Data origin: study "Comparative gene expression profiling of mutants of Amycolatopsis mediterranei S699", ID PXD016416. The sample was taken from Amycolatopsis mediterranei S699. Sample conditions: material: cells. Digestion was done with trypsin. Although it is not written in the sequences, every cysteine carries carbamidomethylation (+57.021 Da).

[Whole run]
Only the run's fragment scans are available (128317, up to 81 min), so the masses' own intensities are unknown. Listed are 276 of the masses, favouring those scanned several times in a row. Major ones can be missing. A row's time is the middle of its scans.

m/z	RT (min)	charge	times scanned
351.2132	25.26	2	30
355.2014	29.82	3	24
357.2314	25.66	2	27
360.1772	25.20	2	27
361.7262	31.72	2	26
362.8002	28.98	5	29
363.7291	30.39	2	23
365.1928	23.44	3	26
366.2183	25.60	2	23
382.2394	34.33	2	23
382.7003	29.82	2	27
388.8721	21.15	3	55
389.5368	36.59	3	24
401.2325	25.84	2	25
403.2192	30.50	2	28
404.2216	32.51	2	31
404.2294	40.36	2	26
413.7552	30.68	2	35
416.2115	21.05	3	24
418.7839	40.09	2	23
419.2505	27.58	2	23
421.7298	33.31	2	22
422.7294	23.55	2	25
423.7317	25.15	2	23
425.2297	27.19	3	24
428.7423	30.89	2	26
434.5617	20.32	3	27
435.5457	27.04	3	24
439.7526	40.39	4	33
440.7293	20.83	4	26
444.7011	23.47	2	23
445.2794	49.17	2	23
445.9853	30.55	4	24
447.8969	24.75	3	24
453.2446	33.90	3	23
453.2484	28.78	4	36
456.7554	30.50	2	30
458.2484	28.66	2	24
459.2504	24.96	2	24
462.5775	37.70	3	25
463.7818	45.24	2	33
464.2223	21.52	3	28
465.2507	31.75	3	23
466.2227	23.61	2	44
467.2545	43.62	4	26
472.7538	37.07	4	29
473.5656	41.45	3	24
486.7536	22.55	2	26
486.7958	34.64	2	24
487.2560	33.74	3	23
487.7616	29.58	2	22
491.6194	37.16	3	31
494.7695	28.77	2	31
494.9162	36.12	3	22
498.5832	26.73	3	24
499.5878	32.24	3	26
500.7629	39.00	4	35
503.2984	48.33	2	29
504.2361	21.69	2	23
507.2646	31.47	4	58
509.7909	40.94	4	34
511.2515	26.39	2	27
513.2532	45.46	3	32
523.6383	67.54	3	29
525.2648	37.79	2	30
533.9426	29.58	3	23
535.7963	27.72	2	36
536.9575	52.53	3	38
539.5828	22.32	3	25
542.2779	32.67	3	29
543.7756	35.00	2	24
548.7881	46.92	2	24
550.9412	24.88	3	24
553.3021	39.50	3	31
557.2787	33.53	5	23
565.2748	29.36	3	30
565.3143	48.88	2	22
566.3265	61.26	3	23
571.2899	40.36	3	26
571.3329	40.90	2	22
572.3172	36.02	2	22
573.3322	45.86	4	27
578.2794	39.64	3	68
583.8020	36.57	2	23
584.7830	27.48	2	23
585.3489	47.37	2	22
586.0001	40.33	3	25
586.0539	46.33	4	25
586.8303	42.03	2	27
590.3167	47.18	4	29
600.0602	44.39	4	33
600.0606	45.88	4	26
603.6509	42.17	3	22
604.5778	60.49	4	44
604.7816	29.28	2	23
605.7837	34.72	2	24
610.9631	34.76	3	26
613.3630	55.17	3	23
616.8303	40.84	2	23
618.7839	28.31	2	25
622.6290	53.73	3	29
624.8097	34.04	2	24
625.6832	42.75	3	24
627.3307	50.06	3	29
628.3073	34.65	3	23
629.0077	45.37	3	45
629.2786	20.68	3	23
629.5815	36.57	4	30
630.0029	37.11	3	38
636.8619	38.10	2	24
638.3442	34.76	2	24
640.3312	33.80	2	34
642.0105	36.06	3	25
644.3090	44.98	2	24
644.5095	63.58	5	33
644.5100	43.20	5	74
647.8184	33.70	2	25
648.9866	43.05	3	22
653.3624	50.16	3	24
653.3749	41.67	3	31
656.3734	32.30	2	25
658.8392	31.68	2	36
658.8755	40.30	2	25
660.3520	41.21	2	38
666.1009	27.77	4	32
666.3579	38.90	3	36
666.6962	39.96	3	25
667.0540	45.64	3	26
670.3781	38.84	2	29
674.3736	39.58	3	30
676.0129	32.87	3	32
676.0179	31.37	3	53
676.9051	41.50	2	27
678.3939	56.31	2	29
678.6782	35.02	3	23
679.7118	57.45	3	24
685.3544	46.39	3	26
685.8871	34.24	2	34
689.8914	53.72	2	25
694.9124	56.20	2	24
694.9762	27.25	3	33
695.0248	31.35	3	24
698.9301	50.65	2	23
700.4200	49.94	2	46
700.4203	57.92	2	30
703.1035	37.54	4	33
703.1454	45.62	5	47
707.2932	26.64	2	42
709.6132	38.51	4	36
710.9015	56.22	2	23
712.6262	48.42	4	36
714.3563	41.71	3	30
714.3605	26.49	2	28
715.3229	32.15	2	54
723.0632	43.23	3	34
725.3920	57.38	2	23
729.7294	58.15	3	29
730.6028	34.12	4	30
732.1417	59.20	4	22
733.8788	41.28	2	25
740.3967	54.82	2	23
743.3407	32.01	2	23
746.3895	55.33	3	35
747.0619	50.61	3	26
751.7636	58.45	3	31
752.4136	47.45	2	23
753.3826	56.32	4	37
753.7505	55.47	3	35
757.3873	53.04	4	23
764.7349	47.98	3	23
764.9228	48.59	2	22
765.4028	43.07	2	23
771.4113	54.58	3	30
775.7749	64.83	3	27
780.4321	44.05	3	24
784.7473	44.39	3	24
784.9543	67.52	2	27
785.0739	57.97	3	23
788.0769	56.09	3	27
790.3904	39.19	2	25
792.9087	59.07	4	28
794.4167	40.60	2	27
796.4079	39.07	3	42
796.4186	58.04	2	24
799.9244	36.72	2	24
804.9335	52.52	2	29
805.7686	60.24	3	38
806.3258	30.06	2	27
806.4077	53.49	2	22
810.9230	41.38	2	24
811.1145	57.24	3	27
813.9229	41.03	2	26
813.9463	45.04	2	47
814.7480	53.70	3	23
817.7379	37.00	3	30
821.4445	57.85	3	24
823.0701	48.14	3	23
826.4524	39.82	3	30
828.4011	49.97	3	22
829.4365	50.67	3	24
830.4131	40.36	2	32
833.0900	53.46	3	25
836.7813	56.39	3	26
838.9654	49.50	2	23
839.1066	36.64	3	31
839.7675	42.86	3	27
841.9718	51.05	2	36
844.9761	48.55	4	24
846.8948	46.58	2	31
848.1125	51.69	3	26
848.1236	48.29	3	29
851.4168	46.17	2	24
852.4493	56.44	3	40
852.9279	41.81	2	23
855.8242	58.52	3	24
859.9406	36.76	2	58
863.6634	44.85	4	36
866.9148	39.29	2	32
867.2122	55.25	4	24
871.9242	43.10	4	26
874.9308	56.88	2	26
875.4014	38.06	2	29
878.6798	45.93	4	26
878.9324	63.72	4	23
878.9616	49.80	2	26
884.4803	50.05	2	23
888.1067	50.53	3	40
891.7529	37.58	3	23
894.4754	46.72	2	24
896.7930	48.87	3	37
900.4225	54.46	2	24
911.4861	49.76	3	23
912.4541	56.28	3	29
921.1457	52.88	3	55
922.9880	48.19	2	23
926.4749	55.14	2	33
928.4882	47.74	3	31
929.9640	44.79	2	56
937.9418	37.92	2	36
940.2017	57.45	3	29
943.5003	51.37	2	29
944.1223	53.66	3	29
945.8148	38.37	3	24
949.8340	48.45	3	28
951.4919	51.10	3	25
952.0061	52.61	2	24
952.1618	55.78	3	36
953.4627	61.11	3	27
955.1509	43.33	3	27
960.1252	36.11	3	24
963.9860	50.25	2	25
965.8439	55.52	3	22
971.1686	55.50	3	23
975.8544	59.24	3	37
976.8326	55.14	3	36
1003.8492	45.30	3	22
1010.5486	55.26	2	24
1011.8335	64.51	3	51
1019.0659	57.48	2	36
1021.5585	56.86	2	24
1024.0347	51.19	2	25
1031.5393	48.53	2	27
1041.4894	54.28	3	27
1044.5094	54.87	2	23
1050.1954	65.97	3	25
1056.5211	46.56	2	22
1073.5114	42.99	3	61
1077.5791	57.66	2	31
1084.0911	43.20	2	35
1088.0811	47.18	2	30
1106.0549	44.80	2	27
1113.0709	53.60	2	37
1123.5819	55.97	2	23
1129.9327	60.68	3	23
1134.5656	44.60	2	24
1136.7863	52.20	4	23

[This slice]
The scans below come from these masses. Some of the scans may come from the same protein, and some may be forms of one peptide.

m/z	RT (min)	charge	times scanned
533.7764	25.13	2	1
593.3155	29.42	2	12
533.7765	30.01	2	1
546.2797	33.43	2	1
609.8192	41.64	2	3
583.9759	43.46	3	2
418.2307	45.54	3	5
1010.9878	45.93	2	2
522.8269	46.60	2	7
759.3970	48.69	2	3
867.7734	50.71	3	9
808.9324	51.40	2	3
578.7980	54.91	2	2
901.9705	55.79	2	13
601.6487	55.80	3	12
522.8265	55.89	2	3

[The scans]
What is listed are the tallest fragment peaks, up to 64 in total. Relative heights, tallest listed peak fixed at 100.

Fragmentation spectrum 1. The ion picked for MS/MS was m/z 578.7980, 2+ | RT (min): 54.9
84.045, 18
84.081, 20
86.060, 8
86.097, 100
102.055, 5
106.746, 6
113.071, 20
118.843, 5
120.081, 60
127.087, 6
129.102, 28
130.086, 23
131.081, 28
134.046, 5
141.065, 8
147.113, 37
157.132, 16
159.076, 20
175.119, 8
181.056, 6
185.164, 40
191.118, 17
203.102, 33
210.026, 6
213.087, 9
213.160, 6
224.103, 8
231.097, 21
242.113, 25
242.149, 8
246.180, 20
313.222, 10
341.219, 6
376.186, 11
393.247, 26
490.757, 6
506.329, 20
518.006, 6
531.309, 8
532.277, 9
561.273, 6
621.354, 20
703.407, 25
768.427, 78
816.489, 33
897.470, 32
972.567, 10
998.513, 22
Marked peaks:
| m/z | ion |
|---|---|
| 147.113 | y1 |
| 246.180 | y2 |
| 393.247 | y3 |
| 506.329 | y4 |
| 621.354 | y5 |
| 768.427 | y6 |
| 897.470 | y7 |
| 998.513 | y8 |
| 159.076 | b2 |
| 129.102 | y1-H2O |
| 130.086 | y1-NH3 |
| 490.757 | y8-H2O^2+ |
| 141.065 | b2-H2O |
| 242.113 | b3-H2O |
| 131.081 | a2 |
| 203.102 | int. TT |
| 213.087 | int. TE-H2O |
| 231.097 | int. TE |
| 376.186 | int. FDL |
| 84.045 | imm(E-H2O) |
| 84.081 | imm(K-NH3) |
| 86.097 | imm(L/I) |
| 102.055 | imm(E) |
| 120.081 | imm(F) |
Candidate sequences:
1) GTTEFDLFVK 99%
Source protein: Bifunctional aldehyde dehydrogenase/enoyl-CoA hydratase (RAM_07940, A0A9R0U6Z7)
Apparently also in the isolation window: LAGVLTAVGSLR/2 at m/z 578.86, with y1 175.119, b3 242.149, b4 341.219, y7 703.407, y8 816.489

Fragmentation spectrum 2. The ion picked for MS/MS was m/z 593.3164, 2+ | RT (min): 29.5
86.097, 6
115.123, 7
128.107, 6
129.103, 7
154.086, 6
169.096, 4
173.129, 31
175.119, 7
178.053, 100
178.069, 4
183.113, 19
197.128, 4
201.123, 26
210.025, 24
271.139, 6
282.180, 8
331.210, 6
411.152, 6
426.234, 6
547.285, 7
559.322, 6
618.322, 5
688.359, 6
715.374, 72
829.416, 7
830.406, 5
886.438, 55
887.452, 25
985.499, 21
Marked peaks:
| m/z | ion |
|---|---|
| 175.119 | y1 |
| 331.210 | y3 |
| 547.285 | y5 |
| 618.322 | y6 |
| 715.374 | y7 |
| 829.416 | y8 |
| 886.438 | y9 |
| 985.499 | y10 |
| 201.123 | b2 |
| 183.113 | b2-H2O |
| 282.180 | b3-H2O |
| 173.129 | a2 |
| 169.096 | int. PA |
| 271.139 | int. VGN |
Candidate sequences:
1) VTVGNPASEGVR 99%
Source protein: Bifunctional aldehyde dehydrogenase/enoyl-CoA hydratase (RAM_07940, A0A9R0U6Z7)

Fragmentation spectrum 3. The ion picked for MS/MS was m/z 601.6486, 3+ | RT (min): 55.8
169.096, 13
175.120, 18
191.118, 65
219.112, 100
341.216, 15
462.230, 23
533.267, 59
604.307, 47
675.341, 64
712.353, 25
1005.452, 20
Marked peaks:
| m/z | ion |
|---|---|
| 175.120 | y1 |
| 462.230 | y4 |
| 533.267 | y5 |
| 604.307 | y6 |
| 675.341 | y7 |
| 219.112 | b2 |
| 191.118 | a2 |
| 169.096 | int. PA |
Candidate sequences:
1) AFVPASLLDDVAAAASER 90%
Source protein: Bifunctional aldehyde dehydrogenase/enoyl-CoA hydratase (RAM_07940, A0A9R0U6Z7)

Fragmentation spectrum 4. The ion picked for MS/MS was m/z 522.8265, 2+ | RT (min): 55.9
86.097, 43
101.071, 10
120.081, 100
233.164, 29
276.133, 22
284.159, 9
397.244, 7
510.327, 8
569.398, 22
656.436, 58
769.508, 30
Marked peaks:
| m/z | ion |
|---|---|
| 569.398 | y5 |
| 656.436 | y6 |
| 769.508 | y7 |
| 276.133 | b3 |
| 101.071 | a2 |
| 284.159 | int. SPV |
| 397.244 | int. ISPV |
| 86.097 | imm(L/I) |
| 120.081 | imm(F) |
Candidate sequences:
1) GAFISPVLLK 90%
Source protein: Bifunctional aldehyde dehydrogenase/enoyl-CoA hydratase (RAM_07940, A0A9R0U6Z7)

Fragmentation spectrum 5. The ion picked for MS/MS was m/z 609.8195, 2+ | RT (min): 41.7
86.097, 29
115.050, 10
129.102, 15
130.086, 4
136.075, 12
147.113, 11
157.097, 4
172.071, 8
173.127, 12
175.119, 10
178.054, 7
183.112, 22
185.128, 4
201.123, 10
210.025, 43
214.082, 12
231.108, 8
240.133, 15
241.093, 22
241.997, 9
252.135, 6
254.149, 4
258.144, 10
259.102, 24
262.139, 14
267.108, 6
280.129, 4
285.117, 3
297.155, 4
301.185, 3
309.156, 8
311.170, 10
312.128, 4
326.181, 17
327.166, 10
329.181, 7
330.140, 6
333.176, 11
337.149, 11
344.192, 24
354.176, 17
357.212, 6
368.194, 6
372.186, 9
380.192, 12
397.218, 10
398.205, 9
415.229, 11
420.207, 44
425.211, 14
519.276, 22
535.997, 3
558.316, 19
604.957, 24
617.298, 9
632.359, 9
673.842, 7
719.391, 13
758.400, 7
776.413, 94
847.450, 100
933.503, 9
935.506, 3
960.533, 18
Marked peaks:
| m/z | ion |
|---|---|
| 147.113 | y1 |
| 262.139 | y2 |
| 333.176 | y3 |
| 420.207 | y4 |
| 519.276 | y5 |
| 632.359 | y6 |
| 719.391 | y7 |
| 776.413 | y8 |
| 847.450 | y9 |
| 960.533 | y10 |
| 115.050 | b2 |
| 172.071 | b3 |
| 259.102 | b4 |
| 372.186 | b5 |
| 129.102 | y1-H2O |
| 130.086 | y1-NH3 |
| 758.400 | y8-H2O |
| 241.093 | b4-H2O |
| 354.176 | b5-H2O |
| 425.211 | b6-H2O |
| 231.108 | a4 |
| 344.192 | a5 |
| 173.127 | int. SL-CO |
| 183.112 | int. SL-H2O |
| 185.128 | int. LA |
| 201.123 | int. SL |
| 240.133 | int. GSL-H2O |
| 258.144 | int. GSL |
| 329.181 | int. GSLA |
| 357.212 | int. GSIV |
| 86.097 | imm(L/I) |
Candidate sequences:
1) GGGSLAGSIVSADK 99%
Source protein: Bifunctional aldehyde dehydrogenase/enoyl-CoA hydratase (RAM_07940, A0A9R0U6Z7)

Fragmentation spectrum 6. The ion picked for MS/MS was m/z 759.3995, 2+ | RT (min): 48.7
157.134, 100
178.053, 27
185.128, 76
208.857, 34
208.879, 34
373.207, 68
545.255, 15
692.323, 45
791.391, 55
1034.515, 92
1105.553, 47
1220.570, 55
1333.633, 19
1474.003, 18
Marked peaks:
| m/z | ion |
|---|---|
| 373.207 | y3 |
| 545.255 | y5 |
| 692.323 | y6 |
| 791.391 | y7 |
| 1034.515 | y10 |
| 1105.553 | y11 |
| 1220.570 | y12 |
| 185.128 | b2 |
| 157.134 | a2 |
Candidate sequences:
1) ALLDAGSVVFGDPEK 99%
Source protein: Bifunctional aldehyde dehydrogenase/enoyl-CoA hydratase (RAM_07940, A0A9R0U6Z7)

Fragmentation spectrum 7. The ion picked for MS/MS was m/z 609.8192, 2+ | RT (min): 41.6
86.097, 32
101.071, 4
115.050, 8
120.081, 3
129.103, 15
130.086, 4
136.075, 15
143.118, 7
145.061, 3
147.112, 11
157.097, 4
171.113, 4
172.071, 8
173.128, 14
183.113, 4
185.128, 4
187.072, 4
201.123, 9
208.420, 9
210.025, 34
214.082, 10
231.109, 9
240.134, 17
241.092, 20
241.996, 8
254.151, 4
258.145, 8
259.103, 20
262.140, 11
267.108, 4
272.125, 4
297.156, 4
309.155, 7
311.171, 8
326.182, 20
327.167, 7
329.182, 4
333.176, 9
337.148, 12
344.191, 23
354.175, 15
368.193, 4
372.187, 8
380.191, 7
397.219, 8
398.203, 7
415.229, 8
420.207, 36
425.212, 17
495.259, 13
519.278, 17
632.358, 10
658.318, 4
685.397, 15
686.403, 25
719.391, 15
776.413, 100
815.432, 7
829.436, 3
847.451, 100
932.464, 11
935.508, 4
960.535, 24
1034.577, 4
Same precursor as scan 5 and at about the same time. Recurring here: that scan's y3, y4, y5, y6, y7, y8, y9 and y10.
Marked peaks:
| m/z | ion |
|---|---|
| 147.112 | y1 |
| 262.140 | y2 |
| 333.176 | y3 |
| 420.207 | y4 |
| 519.278 | y5 |
| 632.358 | y6 |
| 719.391 | y7 |
| 776.413 | y8 |
| 847.451 | y9 |
| 960.535 | y10 |
| 115.050 | b2 |
| 172.071 | b3 |
| 259.103 | b4 |
| 372.187 | b5 |
| 129.103 | y1-H2O |
| 130.086 | y1-NH3 |
| 829.436 | y9-H2O |
| 241.092 | b4-H2O |
| 354.175 | b5-H2O |
| 425.212 | b6-H2O |
| 231.109 | a4 |
| 344.191 | a5 |
| 145.061 | int. GS |
| 173.128 | int. SL-CO |
| 183.113 | int. SL-H2O |
| 185.128 | int. LA |
| 187.072 | int. AD |
| 201.123 | int. SL |
| 240.134 | int. GSL-H2O |
| 258.145 | int. GSL |
| 329.182 | int. GSLA |
| 86.097 | imm(L/I) |
Candidate sequences:
1) GGGSLAGSIVSADK 99%
Source protein: Bifunctional aldehyde dehydrogenase/enoyl-CoA hydratase (RAM_07940, A0A9R0U6Z7)

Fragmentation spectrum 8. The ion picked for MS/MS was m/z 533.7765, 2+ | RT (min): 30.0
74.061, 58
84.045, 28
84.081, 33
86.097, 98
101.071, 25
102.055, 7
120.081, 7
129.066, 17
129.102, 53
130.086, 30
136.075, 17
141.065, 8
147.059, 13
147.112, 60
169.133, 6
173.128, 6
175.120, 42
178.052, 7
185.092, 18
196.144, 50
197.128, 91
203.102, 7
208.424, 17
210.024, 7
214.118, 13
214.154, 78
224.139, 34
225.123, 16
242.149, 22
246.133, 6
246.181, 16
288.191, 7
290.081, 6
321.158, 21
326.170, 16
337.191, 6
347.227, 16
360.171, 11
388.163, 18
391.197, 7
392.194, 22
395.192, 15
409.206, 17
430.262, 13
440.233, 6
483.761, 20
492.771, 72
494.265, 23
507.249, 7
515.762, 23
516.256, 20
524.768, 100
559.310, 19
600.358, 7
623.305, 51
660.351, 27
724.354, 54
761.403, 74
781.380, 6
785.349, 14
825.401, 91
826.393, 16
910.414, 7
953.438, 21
Marked peaks:
| m/z | ion |
|---|---|
| 147.112 | y1 |
| 246.181 | y2 |
| 347.227 | y3 |
| 494.265 | y4 |
| 623.305 | y5 |
| 724.354 | y6 |
| 825.401 | y7 |
| 242.149 | b2 |
| 129.102 | y1-H2O |
| 130.086 | y1-NH3 |
| 430.262 | y4-CH4SO |
| 559.310 | y5-CH4SO |
| 660.351 | y6-CH4SO |
| 761.403 | y7-CH4SO |
| 224.139 | b2-H2O |
| 225.123 | b2-NH3 |
| 326.170 | b3-NH3 |
| 101.071 | a1 |
| 214.154 | a2 |
| 524.768 | precursor-H2O^2+ |
| 185.092 | int. TT-H2O |
| 203.102 | int. TT |
| 74.061 | imm(T) |
| 84.045 | imm(E-H2O) |
| 84.081 | imm(K-NH3) |
| 86.097 | imm(L/I) |
| 102.055 | imm(E) |
Candidate sequences:
1) QLTTEM[Oxidation]TVK 99%
Source protein: Bifunctional aldehyde dehydrogenase/enoyl-CoA hydratase (RAM_07940, A0A9R0U6Z7)

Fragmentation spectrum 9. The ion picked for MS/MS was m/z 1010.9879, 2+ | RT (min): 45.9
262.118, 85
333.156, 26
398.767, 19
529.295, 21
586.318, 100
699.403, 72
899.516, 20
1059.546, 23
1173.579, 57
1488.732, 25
Marked peaks:
| m/z | ion |
|---|---|
| 529.295 | y5 |
| 586.318 | y6 |
| 699.403 | y7 |
| 899.516 | y9 |
| 1059.546 | y10 |
| 1173.579 | y11 |
| 1488.732 | y14 |
| 262.118 | b2 |
| 333.156 | b3 |
Candidate sequences:
1) FNAEADSLNCSILGPDAVK 99%
Source protein: Bifunctional aldehyde dehydrogenase/enoyl-CoA hydratase (RAM_07940, A0A9R0U6Z7)

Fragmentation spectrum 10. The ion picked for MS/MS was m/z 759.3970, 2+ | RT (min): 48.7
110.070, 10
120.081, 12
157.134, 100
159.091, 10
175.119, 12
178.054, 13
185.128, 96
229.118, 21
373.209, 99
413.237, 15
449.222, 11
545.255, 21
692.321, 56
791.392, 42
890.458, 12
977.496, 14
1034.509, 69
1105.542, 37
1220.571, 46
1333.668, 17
Same precursor as scan 6 and at about the same time. Recurring here: scan 6's b2, y3, y5, y6, y7, y10, y11 and y12.
Marked peaks:
| m/z | ion |
|---|---|
| 373.209 | y3 |
| 545.255 | y5 |
| 692.321 | y6 |
| 791.392 | y7 |
| 890.458 | y8 |
| 977.496 | y9 |
| 1034.509 | y10 |
| 1105.542 | y11 |
| 1220.571 | y12 |
| 1333.668 | y13 |
| 185.128 | b2 |
| 413.237 | b4 |
| 157.134 | a2 |
| 229.118 | int. LD |
| 120.081 | imm(F) |
Candidate sequences:
1) ALLDAGSVVFGDPEK 99%
Source protein: Bifunctional aldehyde dehydrogenase/enoyl-CoA hydratase (RAM_07940, A0A9R0U6Z7)

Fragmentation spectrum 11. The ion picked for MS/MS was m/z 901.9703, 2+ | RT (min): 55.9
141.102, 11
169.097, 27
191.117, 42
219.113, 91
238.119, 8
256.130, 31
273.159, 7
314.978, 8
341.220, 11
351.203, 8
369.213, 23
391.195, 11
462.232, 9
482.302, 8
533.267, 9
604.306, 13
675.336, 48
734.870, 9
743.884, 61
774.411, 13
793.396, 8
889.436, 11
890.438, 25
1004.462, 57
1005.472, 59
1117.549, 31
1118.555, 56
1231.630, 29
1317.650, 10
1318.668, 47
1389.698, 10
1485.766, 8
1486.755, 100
The same neutral mass as scan 3, in a different charge state and at about the same time. The peaks in common include scan 3's b2, y4, y5, y6 and y7.
Marked peaks:
| m/z | ion |
|---|---|
| 391.195 | y3 |
| 462.232 | y4 |
| 533.267 | y5 |
| 604.306 | y6 |
| 675.336 | y7 |
| 774.411 | y8 |
| 889.436 | y9 |
| 1004.462 | y10 |
| 1117.549 | y11 |
| 1317.650 | y13 |
| 1485.766 | y15 |
| 219.113 | b2 |
| 734.870 | y15-NH3^2+ |
| 191.117 | a2 |
| 141.102 | int. PA-CO |
| 169.097 | int. PA |
| 238.119 | int. PAS-H2O |
| 256.130 | int. PAS |
| 369.213 | int. PASL |
| 1005.472 | y10 M+1 |
Candidate sequences:
1) AFVPASLLDDVAAAASER 99%
Source protein: Bifunctional aldehyde dehydrogenase/enoyl-CoA hydratase (RAM_07940, A0A9R0U6Z7)

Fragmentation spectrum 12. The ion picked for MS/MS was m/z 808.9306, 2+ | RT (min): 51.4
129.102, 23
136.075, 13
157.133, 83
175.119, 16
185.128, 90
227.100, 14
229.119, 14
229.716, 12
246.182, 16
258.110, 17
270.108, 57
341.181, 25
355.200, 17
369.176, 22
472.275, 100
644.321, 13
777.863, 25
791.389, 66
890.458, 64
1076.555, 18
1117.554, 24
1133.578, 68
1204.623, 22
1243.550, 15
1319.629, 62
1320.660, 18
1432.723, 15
Relative to scan 6, this peptide measures about 99.06 Da heavier. The peaks in common include scan 6's b2. Moved by the same mass: scan 6's y3 to 472.275 (y4 here), y5 to 644.321 (y6 here), y6 to 791.389 (y7 here), y7 to 890.458 (y8 here), y10 to 1133.578 (y11 here).
Marked peaks:
| m/z | ion |
|---|---|
| 246.182 | y2 |
| 472.275 | y4 |
| 644.321 | y6 |
| 791.389 | y7 |
| 890.458 | y8 |
| 1076.555 | y10 |
| 1133.578 | y11 |
| 1204.623 | y12 |
| 1432.723 | y14 |
| 185.128 | b2 |
| 157.133 | a2 |
| 227.100 | int. PE |
| 229.119 | int. LD |
| 270.108 | int. GDP |
Candidate sequences:
1) ALLDAGSVVFGDPEKV 99%
Source protein: Bifunctional aldehyde dehydrogenase/enoyl-CoA hydratase (RAM_07940, A0A9R0U6Z7)

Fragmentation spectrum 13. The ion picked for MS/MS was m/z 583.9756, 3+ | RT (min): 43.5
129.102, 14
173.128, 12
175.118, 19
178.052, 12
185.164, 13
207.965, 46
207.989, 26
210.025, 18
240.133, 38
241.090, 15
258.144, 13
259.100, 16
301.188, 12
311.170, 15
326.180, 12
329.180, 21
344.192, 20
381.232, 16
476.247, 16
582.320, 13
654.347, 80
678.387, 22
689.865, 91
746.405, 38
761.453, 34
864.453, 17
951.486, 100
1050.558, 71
Against scan 5, the neutral mass is about 531.28 Da heavier. The peaks in common include scan 5's b4. Shifted by that mass: scan 5's y1 to 678.387 (y5 here), y3 to 864.453 (y7 here), y4 to 951.486 (y8 here), y5 to 1050.558 (y9 here).
Marked peaks:
| m/z | ion |
|---|---|
| 175.118 | y1 |
| 678.387 | y5 |
| 864.453 | y7 |
| 951.486 | y8 |
| 476.247 | y8^2+ |
| 1050.558 | y9 |
| 582.320 | y10^2+ |
| 654.347 | y12^2+ |
| 689.865 | y13^2+ |
| 746.405 | y14^2+ |
| 259.100 | b4 |
| 241.090 | b4-H2O |
| 240.133 | int. KE-H2O |
| 258.144 | int. KE |
| 329.180 | int. GSLA |
Candidate sequences:
1) GGGSLAGSIVSADKEFVR 99%
Source protein: Bifunctional aldehyde dehydrogenase/enoyl-CoA hydratase (RAM_07940, A0A9R0U6Z7)

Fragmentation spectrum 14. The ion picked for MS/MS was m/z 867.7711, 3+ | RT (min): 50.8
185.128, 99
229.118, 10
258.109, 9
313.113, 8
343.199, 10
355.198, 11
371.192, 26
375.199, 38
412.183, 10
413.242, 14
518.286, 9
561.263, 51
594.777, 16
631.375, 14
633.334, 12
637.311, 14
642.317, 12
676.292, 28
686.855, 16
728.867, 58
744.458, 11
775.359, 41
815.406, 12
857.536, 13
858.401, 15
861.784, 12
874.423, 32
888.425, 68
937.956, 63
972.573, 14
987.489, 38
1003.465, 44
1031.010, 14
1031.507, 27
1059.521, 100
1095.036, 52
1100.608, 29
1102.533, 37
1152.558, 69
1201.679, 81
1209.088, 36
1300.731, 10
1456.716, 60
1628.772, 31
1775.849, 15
Compared with scan 12, this peptide measures about 984.44 Da heavier. Shared peaks include scan 12's b2. Shifted by that mass: that scan's y4 to 1456.716 (y13 here), y6 to 1628.772 (y15 here), y7 to 1775.849 (y16 here).
Marked peaks:
| m/z | ion |
|---|---|
| 375.199 | y3 |
| 561.263 | y5 |
| 676.292 | y6 |
| 775.359 | y7 |
| 874.423 | y8 |
| 1003.465 | y9 |
| 1102.533 | y10 |
| 1456.716 | y13 |
| 728.867 | y13^2+ |
| 1628.772 | y15 |
| 1775.849 | y16 |
| 888.425 | y16^2+ |
| 937.956 | y17^2+ |
| 987.489 | y18^2+ |
| 1031.010 | y19^2+ |
| 1059.521 | y20^2+ |
| 1095.036 | y21^2+ |
| 1152.558 | y22^2+ |
| 1209.088 | y23^2+ |
| 185.128 | b2 |
| 413.242 | b4 |
| 229.118 | int. LD |
| 258.109 | int. ADA |
| 343.199 | int. GSVV |
| 355.198 | int. PEK |
| 1031.507 | y19^2+ M+1 |
Candidate sequences:
1) ALLDAGSVVFGDPEKVEVVDADAER 99%
Source protein: Bifunctional aldehyde dehydrogenase/enoyl-CoA hydratase (RAM_07940, A0A9R0U6Z7)

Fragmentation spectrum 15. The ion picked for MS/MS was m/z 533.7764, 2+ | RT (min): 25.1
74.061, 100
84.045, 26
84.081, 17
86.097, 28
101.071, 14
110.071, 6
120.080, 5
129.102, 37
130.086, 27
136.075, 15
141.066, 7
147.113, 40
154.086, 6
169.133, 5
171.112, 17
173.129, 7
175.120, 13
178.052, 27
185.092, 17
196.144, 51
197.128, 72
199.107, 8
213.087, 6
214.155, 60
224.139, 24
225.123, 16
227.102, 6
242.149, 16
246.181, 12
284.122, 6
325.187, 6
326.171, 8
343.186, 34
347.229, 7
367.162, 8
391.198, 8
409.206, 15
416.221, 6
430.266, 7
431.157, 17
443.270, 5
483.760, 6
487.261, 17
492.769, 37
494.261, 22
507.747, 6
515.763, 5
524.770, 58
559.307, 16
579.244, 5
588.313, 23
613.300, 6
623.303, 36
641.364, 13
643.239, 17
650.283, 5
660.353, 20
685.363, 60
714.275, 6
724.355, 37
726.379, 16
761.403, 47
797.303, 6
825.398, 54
Same precursor as scan 8, but 5 min earlier. Recurring here: scan 8's b2, y1, y2, y3, y4, y5, y6 and y7.
Marked peaks:
| m/z | ion |
|---|---|
| 147.113 | y1 |
| 246.181 | y2 |
| 347.229 | y3 |
| 494.261 | y4 |
| 623.303 | y5 |
| 724.355 | y6 |
| 825.398 | y7 |
| 242.149 | b2 |
| 129.102 | y1-H2O |
| 130.086 | y1-NH3 |
| 430.266 | y4-CH4SO |
| 559.307 | y5-CH4SO |
| 660.353 | y6-CH4SO |
| 761.403 | y7-CH4SO |
| 224.139 | b2-H2O |
| 225.123 | b2-NH3 |
| 325.187 | b3-H2O |
| 326.171 | b3-NH3 |
| 101.071 | a1 |
| 214.155 | a2 |
| 524.770 | precursor-H2O^2+ |
| 74.061 | imm(T) |
| 84.045 | imm(E-H2O) |
| 84.081 | imm(K-NH3) |
| 86.097 | imm(L/I) |
Candidate sequences:
1) QLTTEM[Oxidation]TVK 99%
Source protein: Bifunctional aldehyde dehydrogenase/enoyl-CoA hydratase (RAM_07940, A0A9R0U6Z7)

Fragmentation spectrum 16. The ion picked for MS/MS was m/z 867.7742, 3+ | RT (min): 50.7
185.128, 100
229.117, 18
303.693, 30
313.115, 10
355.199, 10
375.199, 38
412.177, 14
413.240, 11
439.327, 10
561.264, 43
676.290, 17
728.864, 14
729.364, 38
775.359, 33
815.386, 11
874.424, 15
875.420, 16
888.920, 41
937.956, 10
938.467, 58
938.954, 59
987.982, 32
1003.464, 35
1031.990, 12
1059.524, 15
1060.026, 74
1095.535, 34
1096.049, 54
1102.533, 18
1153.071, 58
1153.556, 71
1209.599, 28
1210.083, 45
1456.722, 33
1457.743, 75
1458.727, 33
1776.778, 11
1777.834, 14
The same precursor as scan 14 and at about the same time. Shared peaks include that scan's y7, y8, y9, y10, y13, y13^2+, y17^2+ and y20^2+.
Marked peaks:
| m/z | ion |
|---|---|
| 375.199 | y3 |
| 561.264 | y5 |
| 676.290 | y6 |
| 775.359 | y7 |
| 874.424 | y8 |
| 1003.464 | y9 |
| 1102.533 | y10 |
| 1456.722 | y13 |
| 728.864 | y13^2+ |
| 937.956 | y17^2+ |
| 1059.524 | y20^2+ |
| 185.128 | b2 |
| 413.240 | b4 |
| 355.199 | int. PEK |
| 875.420 | y8 M+1 |
Candidate sequences:
1) ALLDAGSVVFGDPEKVEVVDADAER 99%
Source protein: Bifunctional aldehyde dehydrogenase/enoyl-CoA hydratase (RAM_07940, A0A9R0U6Z7)

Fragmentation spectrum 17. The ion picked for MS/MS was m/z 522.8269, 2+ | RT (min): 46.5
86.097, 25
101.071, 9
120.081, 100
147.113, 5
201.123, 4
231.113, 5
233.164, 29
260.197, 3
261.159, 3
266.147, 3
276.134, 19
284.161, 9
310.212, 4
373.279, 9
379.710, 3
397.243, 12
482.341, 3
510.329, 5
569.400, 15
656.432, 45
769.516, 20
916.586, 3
The same precursor as scan 4, but 9 min earlier. Recurring here: scan 4's b3, y5, y6 and y7.
Marked peaks:
| m/z | ion |
|---|---|
| 147.113 | y1 |
| 260.197 | y2 |
| 373.279 | y3 |
| 569.400 | y5 |
| 656.432 | y6 |
| 769.516 | y7 |
| 916.586 | y8 |
| 276.134 | b3 |
| 101.071 | a2 |
| 201.123 | int. IS |
| 233.164 | int. FI-CO |
| 261.159 | int. FI |
| 266.147 | int. SPV-H2O |
| 284.161 | int. SPV |
| 310.212 | int. PVL |
| 397.243 | int. ISPV |
| 86.097 | imm(L/I) |
| 120.081 | imm(F) |
Candidate sequences:
1) GAFISPVLLK 99%
Source protein: Bifunctional aldehyde dehydrogenase/enoyl-CoA hydratase (RAM_07940, A0A9R0U6Z7)

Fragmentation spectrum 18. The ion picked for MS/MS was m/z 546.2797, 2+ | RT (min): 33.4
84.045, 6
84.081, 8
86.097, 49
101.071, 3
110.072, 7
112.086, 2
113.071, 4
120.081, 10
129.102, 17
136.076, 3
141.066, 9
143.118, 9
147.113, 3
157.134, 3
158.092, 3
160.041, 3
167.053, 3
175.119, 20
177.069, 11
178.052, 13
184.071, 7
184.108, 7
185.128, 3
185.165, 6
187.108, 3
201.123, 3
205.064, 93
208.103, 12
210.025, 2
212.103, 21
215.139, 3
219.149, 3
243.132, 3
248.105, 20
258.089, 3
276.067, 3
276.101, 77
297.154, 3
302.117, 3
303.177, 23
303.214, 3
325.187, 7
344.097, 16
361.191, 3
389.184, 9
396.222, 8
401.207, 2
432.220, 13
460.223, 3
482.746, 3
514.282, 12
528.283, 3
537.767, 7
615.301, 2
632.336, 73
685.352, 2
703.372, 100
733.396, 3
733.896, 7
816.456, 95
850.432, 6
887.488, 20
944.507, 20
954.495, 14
Marked peaks:
| m/z | ion |
|---|---|
| 175.119 | y1 |
| 303.177 | y2 |
| 432.220 | y3 |
| 632.336 | y5 |
| 703.372 | y6 |
| 816.456 | y7 |
| 887.488 | y8 |
| 944.507 | y9 |
| 205.064 | b2 |
| 276.101 | b3 |
| 389.184 | b4 |
| 460.223 | b5 |
| 158.092 | y1-NH3 |
| 528.283 | y4-NH3 |
| 141.066 | b2-CH4SO |
| 212.103 | b3-CH4SO |
| 258.089 | b3-H2O |
| 325.187 | b4-CH4SO |
| 396.222 | b5-CH4SO |
| 177.069 | a2 |
| 248.105 | a3 |
| 361.191 | a4 |
| 514.282 | precursor-CH4SO^2+ |
| 537.767 | precursor-NH3^2+ |
| 157.134 | int. AL-CO |
| 185.128 | int. AL |
| 201.123 | int. SL |
| 215.139 | int. LE-CO |
| 243.132 | int. LE |
| 84.045 | imm(E-H2O) |
| 86.097 | imm(L/I) |
| 101.071 | imm(Q) |
| 112.086 | imm(R-NH3) |
Candidate sequences:
1) M[Oxidation]GALASLEQR 99%
Source protein: Bifunctional aldehyde dehydrogenase/enoyl-CoA hydratase (RAM_07940, A0A9R0U6Z7)

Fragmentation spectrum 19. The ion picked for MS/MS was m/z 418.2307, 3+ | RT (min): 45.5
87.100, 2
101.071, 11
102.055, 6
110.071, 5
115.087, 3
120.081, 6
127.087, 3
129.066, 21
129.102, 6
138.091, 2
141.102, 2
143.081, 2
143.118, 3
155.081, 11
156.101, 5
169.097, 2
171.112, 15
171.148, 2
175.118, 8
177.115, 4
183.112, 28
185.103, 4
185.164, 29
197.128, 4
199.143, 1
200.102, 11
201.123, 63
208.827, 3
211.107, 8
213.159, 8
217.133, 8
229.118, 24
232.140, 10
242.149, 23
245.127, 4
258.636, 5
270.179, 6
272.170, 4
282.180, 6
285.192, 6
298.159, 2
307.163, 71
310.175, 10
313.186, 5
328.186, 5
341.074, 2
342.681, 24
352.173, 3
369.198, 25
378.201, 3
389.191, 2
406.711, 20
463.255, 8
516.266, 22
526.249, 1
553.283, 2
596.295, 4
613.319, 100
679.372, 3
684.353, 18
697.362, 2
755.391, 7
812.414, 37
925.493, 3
Marked peaks:
| m/z | ion |
|---|---|
| 175.118 | y1 |
| 232.140 | y2 |
| 369.198 | y3 |
| 185.103 | y3^2+ |
| 516.266 | y4 |
| 258.636 | y4^2+ |
| 613.319 | y5 |
| 307.163 | y5^2+ |
| 684.353 | y6 |
| 342.681 | y6^2+ |
| 755.391 | y7 |
| 378.201 | y7^2+ |
| 812.414 | y8 |
| 406.711 | y8^2+ |
| 925.493 | y9 |
| 463.255 | y9^2+ |
| 229.118 | b2 |
| 328.186 | b3 |
| 352.173 | y3-NH3 |
| 596.295 | y5-NH3 |
| 211.107 | b2-H2O |
| 310.175 | b3-H2O |
| 102.055 | a1 |
| 201.123 | a2 |
| 101.071 | int. GA-CO |
| 115.087 | int. AA-CO |
| 129.066 | int. GA |
| 141.102 | int. AP-CO |
| 143.081 | int. AA |
| 143.118 | int. LG-CO |
| 169.097 | int. AP |
| 171.112 | int. LG |
| 171.148 | int. VV-CO |
| 185.164 | int. VL-CO |
| 199.143 | int. VV |
| 200.102 | int. GAA |
| 213.159 | int. VL |
| 217.133 | int. PF-CO |
| 242.149 | int. LGA |
| 245.127 | int. PF |
| 270.179 | int. VLG |
| 313.186 | int. LGAA |
| 110.071 | imm(H) |
| 120.081 | imm(F) |
Candidate sequences:
1) EVVLGAAPFHGR 99%
Source protein: Bifunctional aldehyde dehydrogenase/enoyl-CoA hydratase (RAM_07940, A0A9R0U6Z7)

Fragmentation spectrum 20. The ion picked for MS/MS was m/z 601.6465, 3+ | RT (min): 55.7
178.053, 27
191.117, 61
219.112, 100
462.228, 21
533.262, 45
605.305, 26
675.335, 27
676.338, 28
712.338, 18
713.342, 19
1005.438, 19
The same precursor as scan 3 and at about the same time. Shared peaks include that scan's b2, y4, y5 and y7.
Marked peaks:
| m/z | ion |
|---|---|
| 462.228 | y4 |
| 533.262 | y5 |
| 675.335 | y7 |
| 219.112 | b2 |
| 191.117 | a2 |
Candidate sequences:
1) AFVPASLLDDVAAAASER 60%
Source protein: Bifunctional aldehyde dehydrogenase/enoyl-CoA hydratase (RAM_07940, A0A9R0U6Z7), if the peptide is right

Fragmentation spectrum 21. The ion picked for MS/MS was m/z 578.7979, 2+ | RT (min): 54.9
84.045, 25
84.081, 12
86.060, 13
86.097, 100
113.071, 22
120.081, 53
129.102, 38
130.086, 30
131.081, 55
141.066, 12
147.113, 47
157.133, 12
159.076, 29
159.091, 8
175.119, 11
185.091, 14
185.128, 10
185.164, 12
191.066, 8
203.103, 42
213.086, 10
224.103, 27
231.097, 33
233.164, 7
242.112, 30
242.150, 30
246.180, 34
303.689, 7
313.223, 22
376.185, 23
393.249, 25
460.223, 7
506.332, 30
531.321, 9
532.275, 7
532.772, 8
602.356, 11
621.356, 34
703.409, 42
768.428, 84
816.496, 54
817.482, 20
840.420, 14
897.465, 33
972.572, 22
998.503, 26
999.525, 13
Same precursor as scan 1 and at about the same time. Shared peaks include scan 1's y1, y2, y3, y4, y5, y6, y7 and y8.
Marked peaks:
| m/z | ion |
|---|---|
| 147.113 | y1 |
| 246.180 | y2 |
| 393.249 | y3 |
| 506.332 | y4 |
| 621.356 | y5 |
| 768.428 | y6 |
| 897.465 | y7 |
| 998.503 | y8 |
| 159.076 | b2 |
| 129.102 | y1-H2O |
| 130.086 | y1-NH3 |
| 141.066 | b2-H2O |
| 242.112 | b3-H2O |
| 131.081 | a2 |
| 185.091 | int. TT-H2O |
| 203.103 | int. TT |
| 213.086 | int. TE-H2O |
| 231.097 | int. TE |
| 376.185 | int. FDL |
| 84.045 | imm(E-H2O) |
| 84.081 | imm(K-NH3) |
| 86.097 | imm(L/I) |
| 120.081 | imm(F) |
Candidate sequences:
1) GTTEFDLFVK 99%
Source protein: Bifunctional aldehyde dehydrogenase/enoyl-CoA hydratase (RAM_07940, A0A9R0U6Z7)
Apparently also in the isolation window: LAGVLTAVGSLR/2 at m/z 578.86, with y1 175.119, b2 185.128, b3 242.150, y5 531.321, y6 602.356, y7 703.409, y8 816.496

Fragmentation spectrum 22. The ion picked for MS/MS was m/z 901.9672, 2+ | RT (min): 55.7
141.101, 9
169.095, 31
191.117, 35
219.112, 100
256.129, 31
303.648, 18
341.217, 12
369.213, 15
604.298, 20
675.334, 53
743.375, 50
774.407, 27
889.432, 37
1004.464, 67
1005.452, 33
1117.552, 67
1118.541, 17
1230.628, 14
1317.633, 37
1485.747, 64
The same neutral mass as scan 3, at another charge and at about the same time. Recurring here: that scan's b2, y6 and y7.
Marked peaks:
| m/z | ion |
|---|---|
| 604.298 | y6 |
| 675.334 | y7 |
| 774.407 | y8 |
| 889.432 | y9 |
| 1004.464 | y10 |
| 1117.552 | y11 |
| 1230.628 | y12 |
| 1485.747 | y15 |
| 743.375 | y15^2+ |
| 219.112 | b2 |
| 191.117 | a2 |
| 141.101 | int. PA-CO |
| 169.095 | int. PA |
| 256.129 | int. PAS |
| 369.213 | int. PASL |
Candidate sequences:
1) AFVPASLLDDVAAAASER 99%
Source protein: Bifunctional aldehyde dehydrogenase/enoyl-CoA hydratase (RAM_07940, A0A9R0U6Z7)

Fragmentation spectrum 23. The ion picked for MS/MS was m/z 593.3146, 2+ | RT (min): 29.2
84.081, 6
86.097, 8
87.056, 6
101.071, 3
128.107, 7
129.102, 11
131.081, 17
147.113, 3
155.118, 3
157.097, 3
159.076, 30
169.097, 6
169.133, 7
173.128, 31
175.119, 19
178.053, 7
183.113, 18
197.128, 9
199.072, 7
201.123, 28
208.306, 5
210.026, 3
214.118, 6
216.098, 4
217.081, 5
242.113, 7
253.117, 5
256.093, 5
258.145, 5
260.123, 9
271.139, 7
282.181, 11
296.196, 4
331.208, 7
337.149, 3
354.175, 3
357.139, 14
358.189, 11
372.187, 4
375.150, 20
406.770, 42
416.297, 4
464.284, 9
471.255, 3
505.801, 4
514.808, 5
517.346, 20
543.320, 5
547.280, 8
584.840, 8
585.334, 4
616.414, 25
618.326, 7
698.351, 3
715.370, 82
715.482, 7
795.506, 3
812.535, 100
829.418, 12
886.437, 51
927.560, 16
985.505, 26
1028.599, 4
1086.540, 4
The same precursor as scan 2 and at about the same time. Recurring here: that scan's b2, y1, y3, y5, y7, y8, y9 and y10.
Marked peaks:
| m/z | ion |
|---|---|
| 175.119 | y1 |
| 331.208 | y3 |
| 547.280 | y5 |
| 715.370 | y7 |
| 358.189 | y7^2+ |
| 829.418 | y8 |
| 886.437 | y9 |
| 985.505 | y10 |
| 201.123 | b2 |
| 471.255 | b5 |
| 698.351 | y7-NH3 |
| 183.113 | b2-H2O |
| 282.181 | b3-H2O |
| 173.128 | a2 |
| 258.145 | int. TVG |
| 271.139 | int. VGN |
| 372.187 | int. TVGN |
| 87.056 | imm(N) |
Candidate sequences:
1) VTVGNPASEGVR 99%
Source protein: Bifunctional aldehyde dehydrogenase/enoyl-CoA hydratase (RAM_07940, A0A9R0U6Z7)
Apparently also in the isolation window: TGTDPVVTLKR/2 at m/z 593.84, with b2 159.076, b3 260.123, b4 375.150, y3 416.297, y4 517.346, y5 616.414, y6 715.482, y7 812.535, y8 927.560

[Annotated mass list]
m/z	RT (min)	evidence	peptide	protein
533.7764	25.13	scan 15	QLTTEM[Oxidation]TVK	Bifunctional aldehyde dehydrogenase/enoyl-CoA hydratase (A0A9R0U6Z7)
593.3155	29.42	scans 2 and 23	VTVGNPASEGVR	Bifunctional aldehyde dehydrogenase/enoyl-CoA hydratase (A0A9R0U6Z7)
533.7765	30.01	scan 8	QLTTEM[Oxidation]TVK	Bifunctional aldehyde dehydrogenase/enoyl-CoA hydratase (A0A9R0U6Z7)
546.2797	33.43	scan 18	M[Oxidation]GALASLEQR	Bifunctional aldehyde dehydrogenase/enoyl-CoA hydratase (A0A9R0U6Z7)
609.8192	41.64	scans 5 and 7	GGGSLAGSIVSADK	Bifunctional aldehyde dehydrogenase/enoyl-CoA hydratase (A0A9R0U6Z7)
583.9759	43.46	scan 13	GGGSLAGSIVSADKEFVR	Bifunctional aldehyde dehydrogenase/enoyl-CoA hydratase (A0A9R0U6Z7)
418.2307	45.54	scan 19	EVVLGAAPFHGR	Bifunctional aldehyde dehydrogenase/enoyl-CoA hydratase (A0A9R0U6Z7)
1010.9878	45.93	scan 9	FNAEADSLNCSILGPDAVK	Bifunctional aldehyde dehydrogenase/enoyl-CoA hydratase (A0A9R0U6Z7)
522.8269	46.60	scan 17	GAFISPVLLK	Bifunctional aldehyde dehydrogenase/enoyl-CoA hydratase (A0A9R0U6Z7)
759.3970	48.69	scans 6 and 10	ALLDAGSVVFGDPEK	Bifunctional aldehyde dehydrogenase/enoyl-CoA hydratase (A0A9R0U6Z7)
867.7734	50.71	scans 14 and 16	ALLDAGSVVFGDPEKVEVVDADAER	Bifunctional aldehyde dehydrogenase/enoyl-CoA hydratase (A0A9R0U6Z7)
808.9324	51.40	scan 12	ALLDAGSVVFGDPEKV	Bifunctional aldehyde dehydrogenase/enoyl-CoA hydratase (A0A9R0U6Z7)
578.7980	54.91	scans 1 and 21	GTTEFDLFVK	Bifunctional aldehyde dehydrogenase/enoyl-CoA hydratase (A0A9R0U6Z7)
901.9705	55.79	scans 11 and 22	AFVPASLLDDVAAAASER	Bifunctional aldehyde dehydrogenase/enoyl-CoA hydratase (A0A9R0U6Z7)
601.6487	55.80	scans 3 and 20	AFVPASLLDDVAAAASER	Bifunctional aldehyde dehydrogenase/enoyl-CoA hydratase (A0A9R0U6Z7)
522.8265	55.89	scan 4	GAFISPVLLK	Bifunctional aldehyde dehydrogenase/enoyl-CoA hydratase (A0A9R0U6Z7)

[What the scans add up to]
- Scans 1, 2, 3, 4, 5, 6, 7, 8, 9, 10, 11, 12, 13, 14, 15, 16, 17, 18, 19, 21, 22 and 23: 13 peptides of Bifunctional aldehyde dehydrogenase/enoyl-CoA hydratase (RAM_07940, A0A9R0U6Z7). These scans cover residues 253-290, 301-318, 322-343, 352-386 and 422-451 of its 675 residues. Scan 20 may belong here too.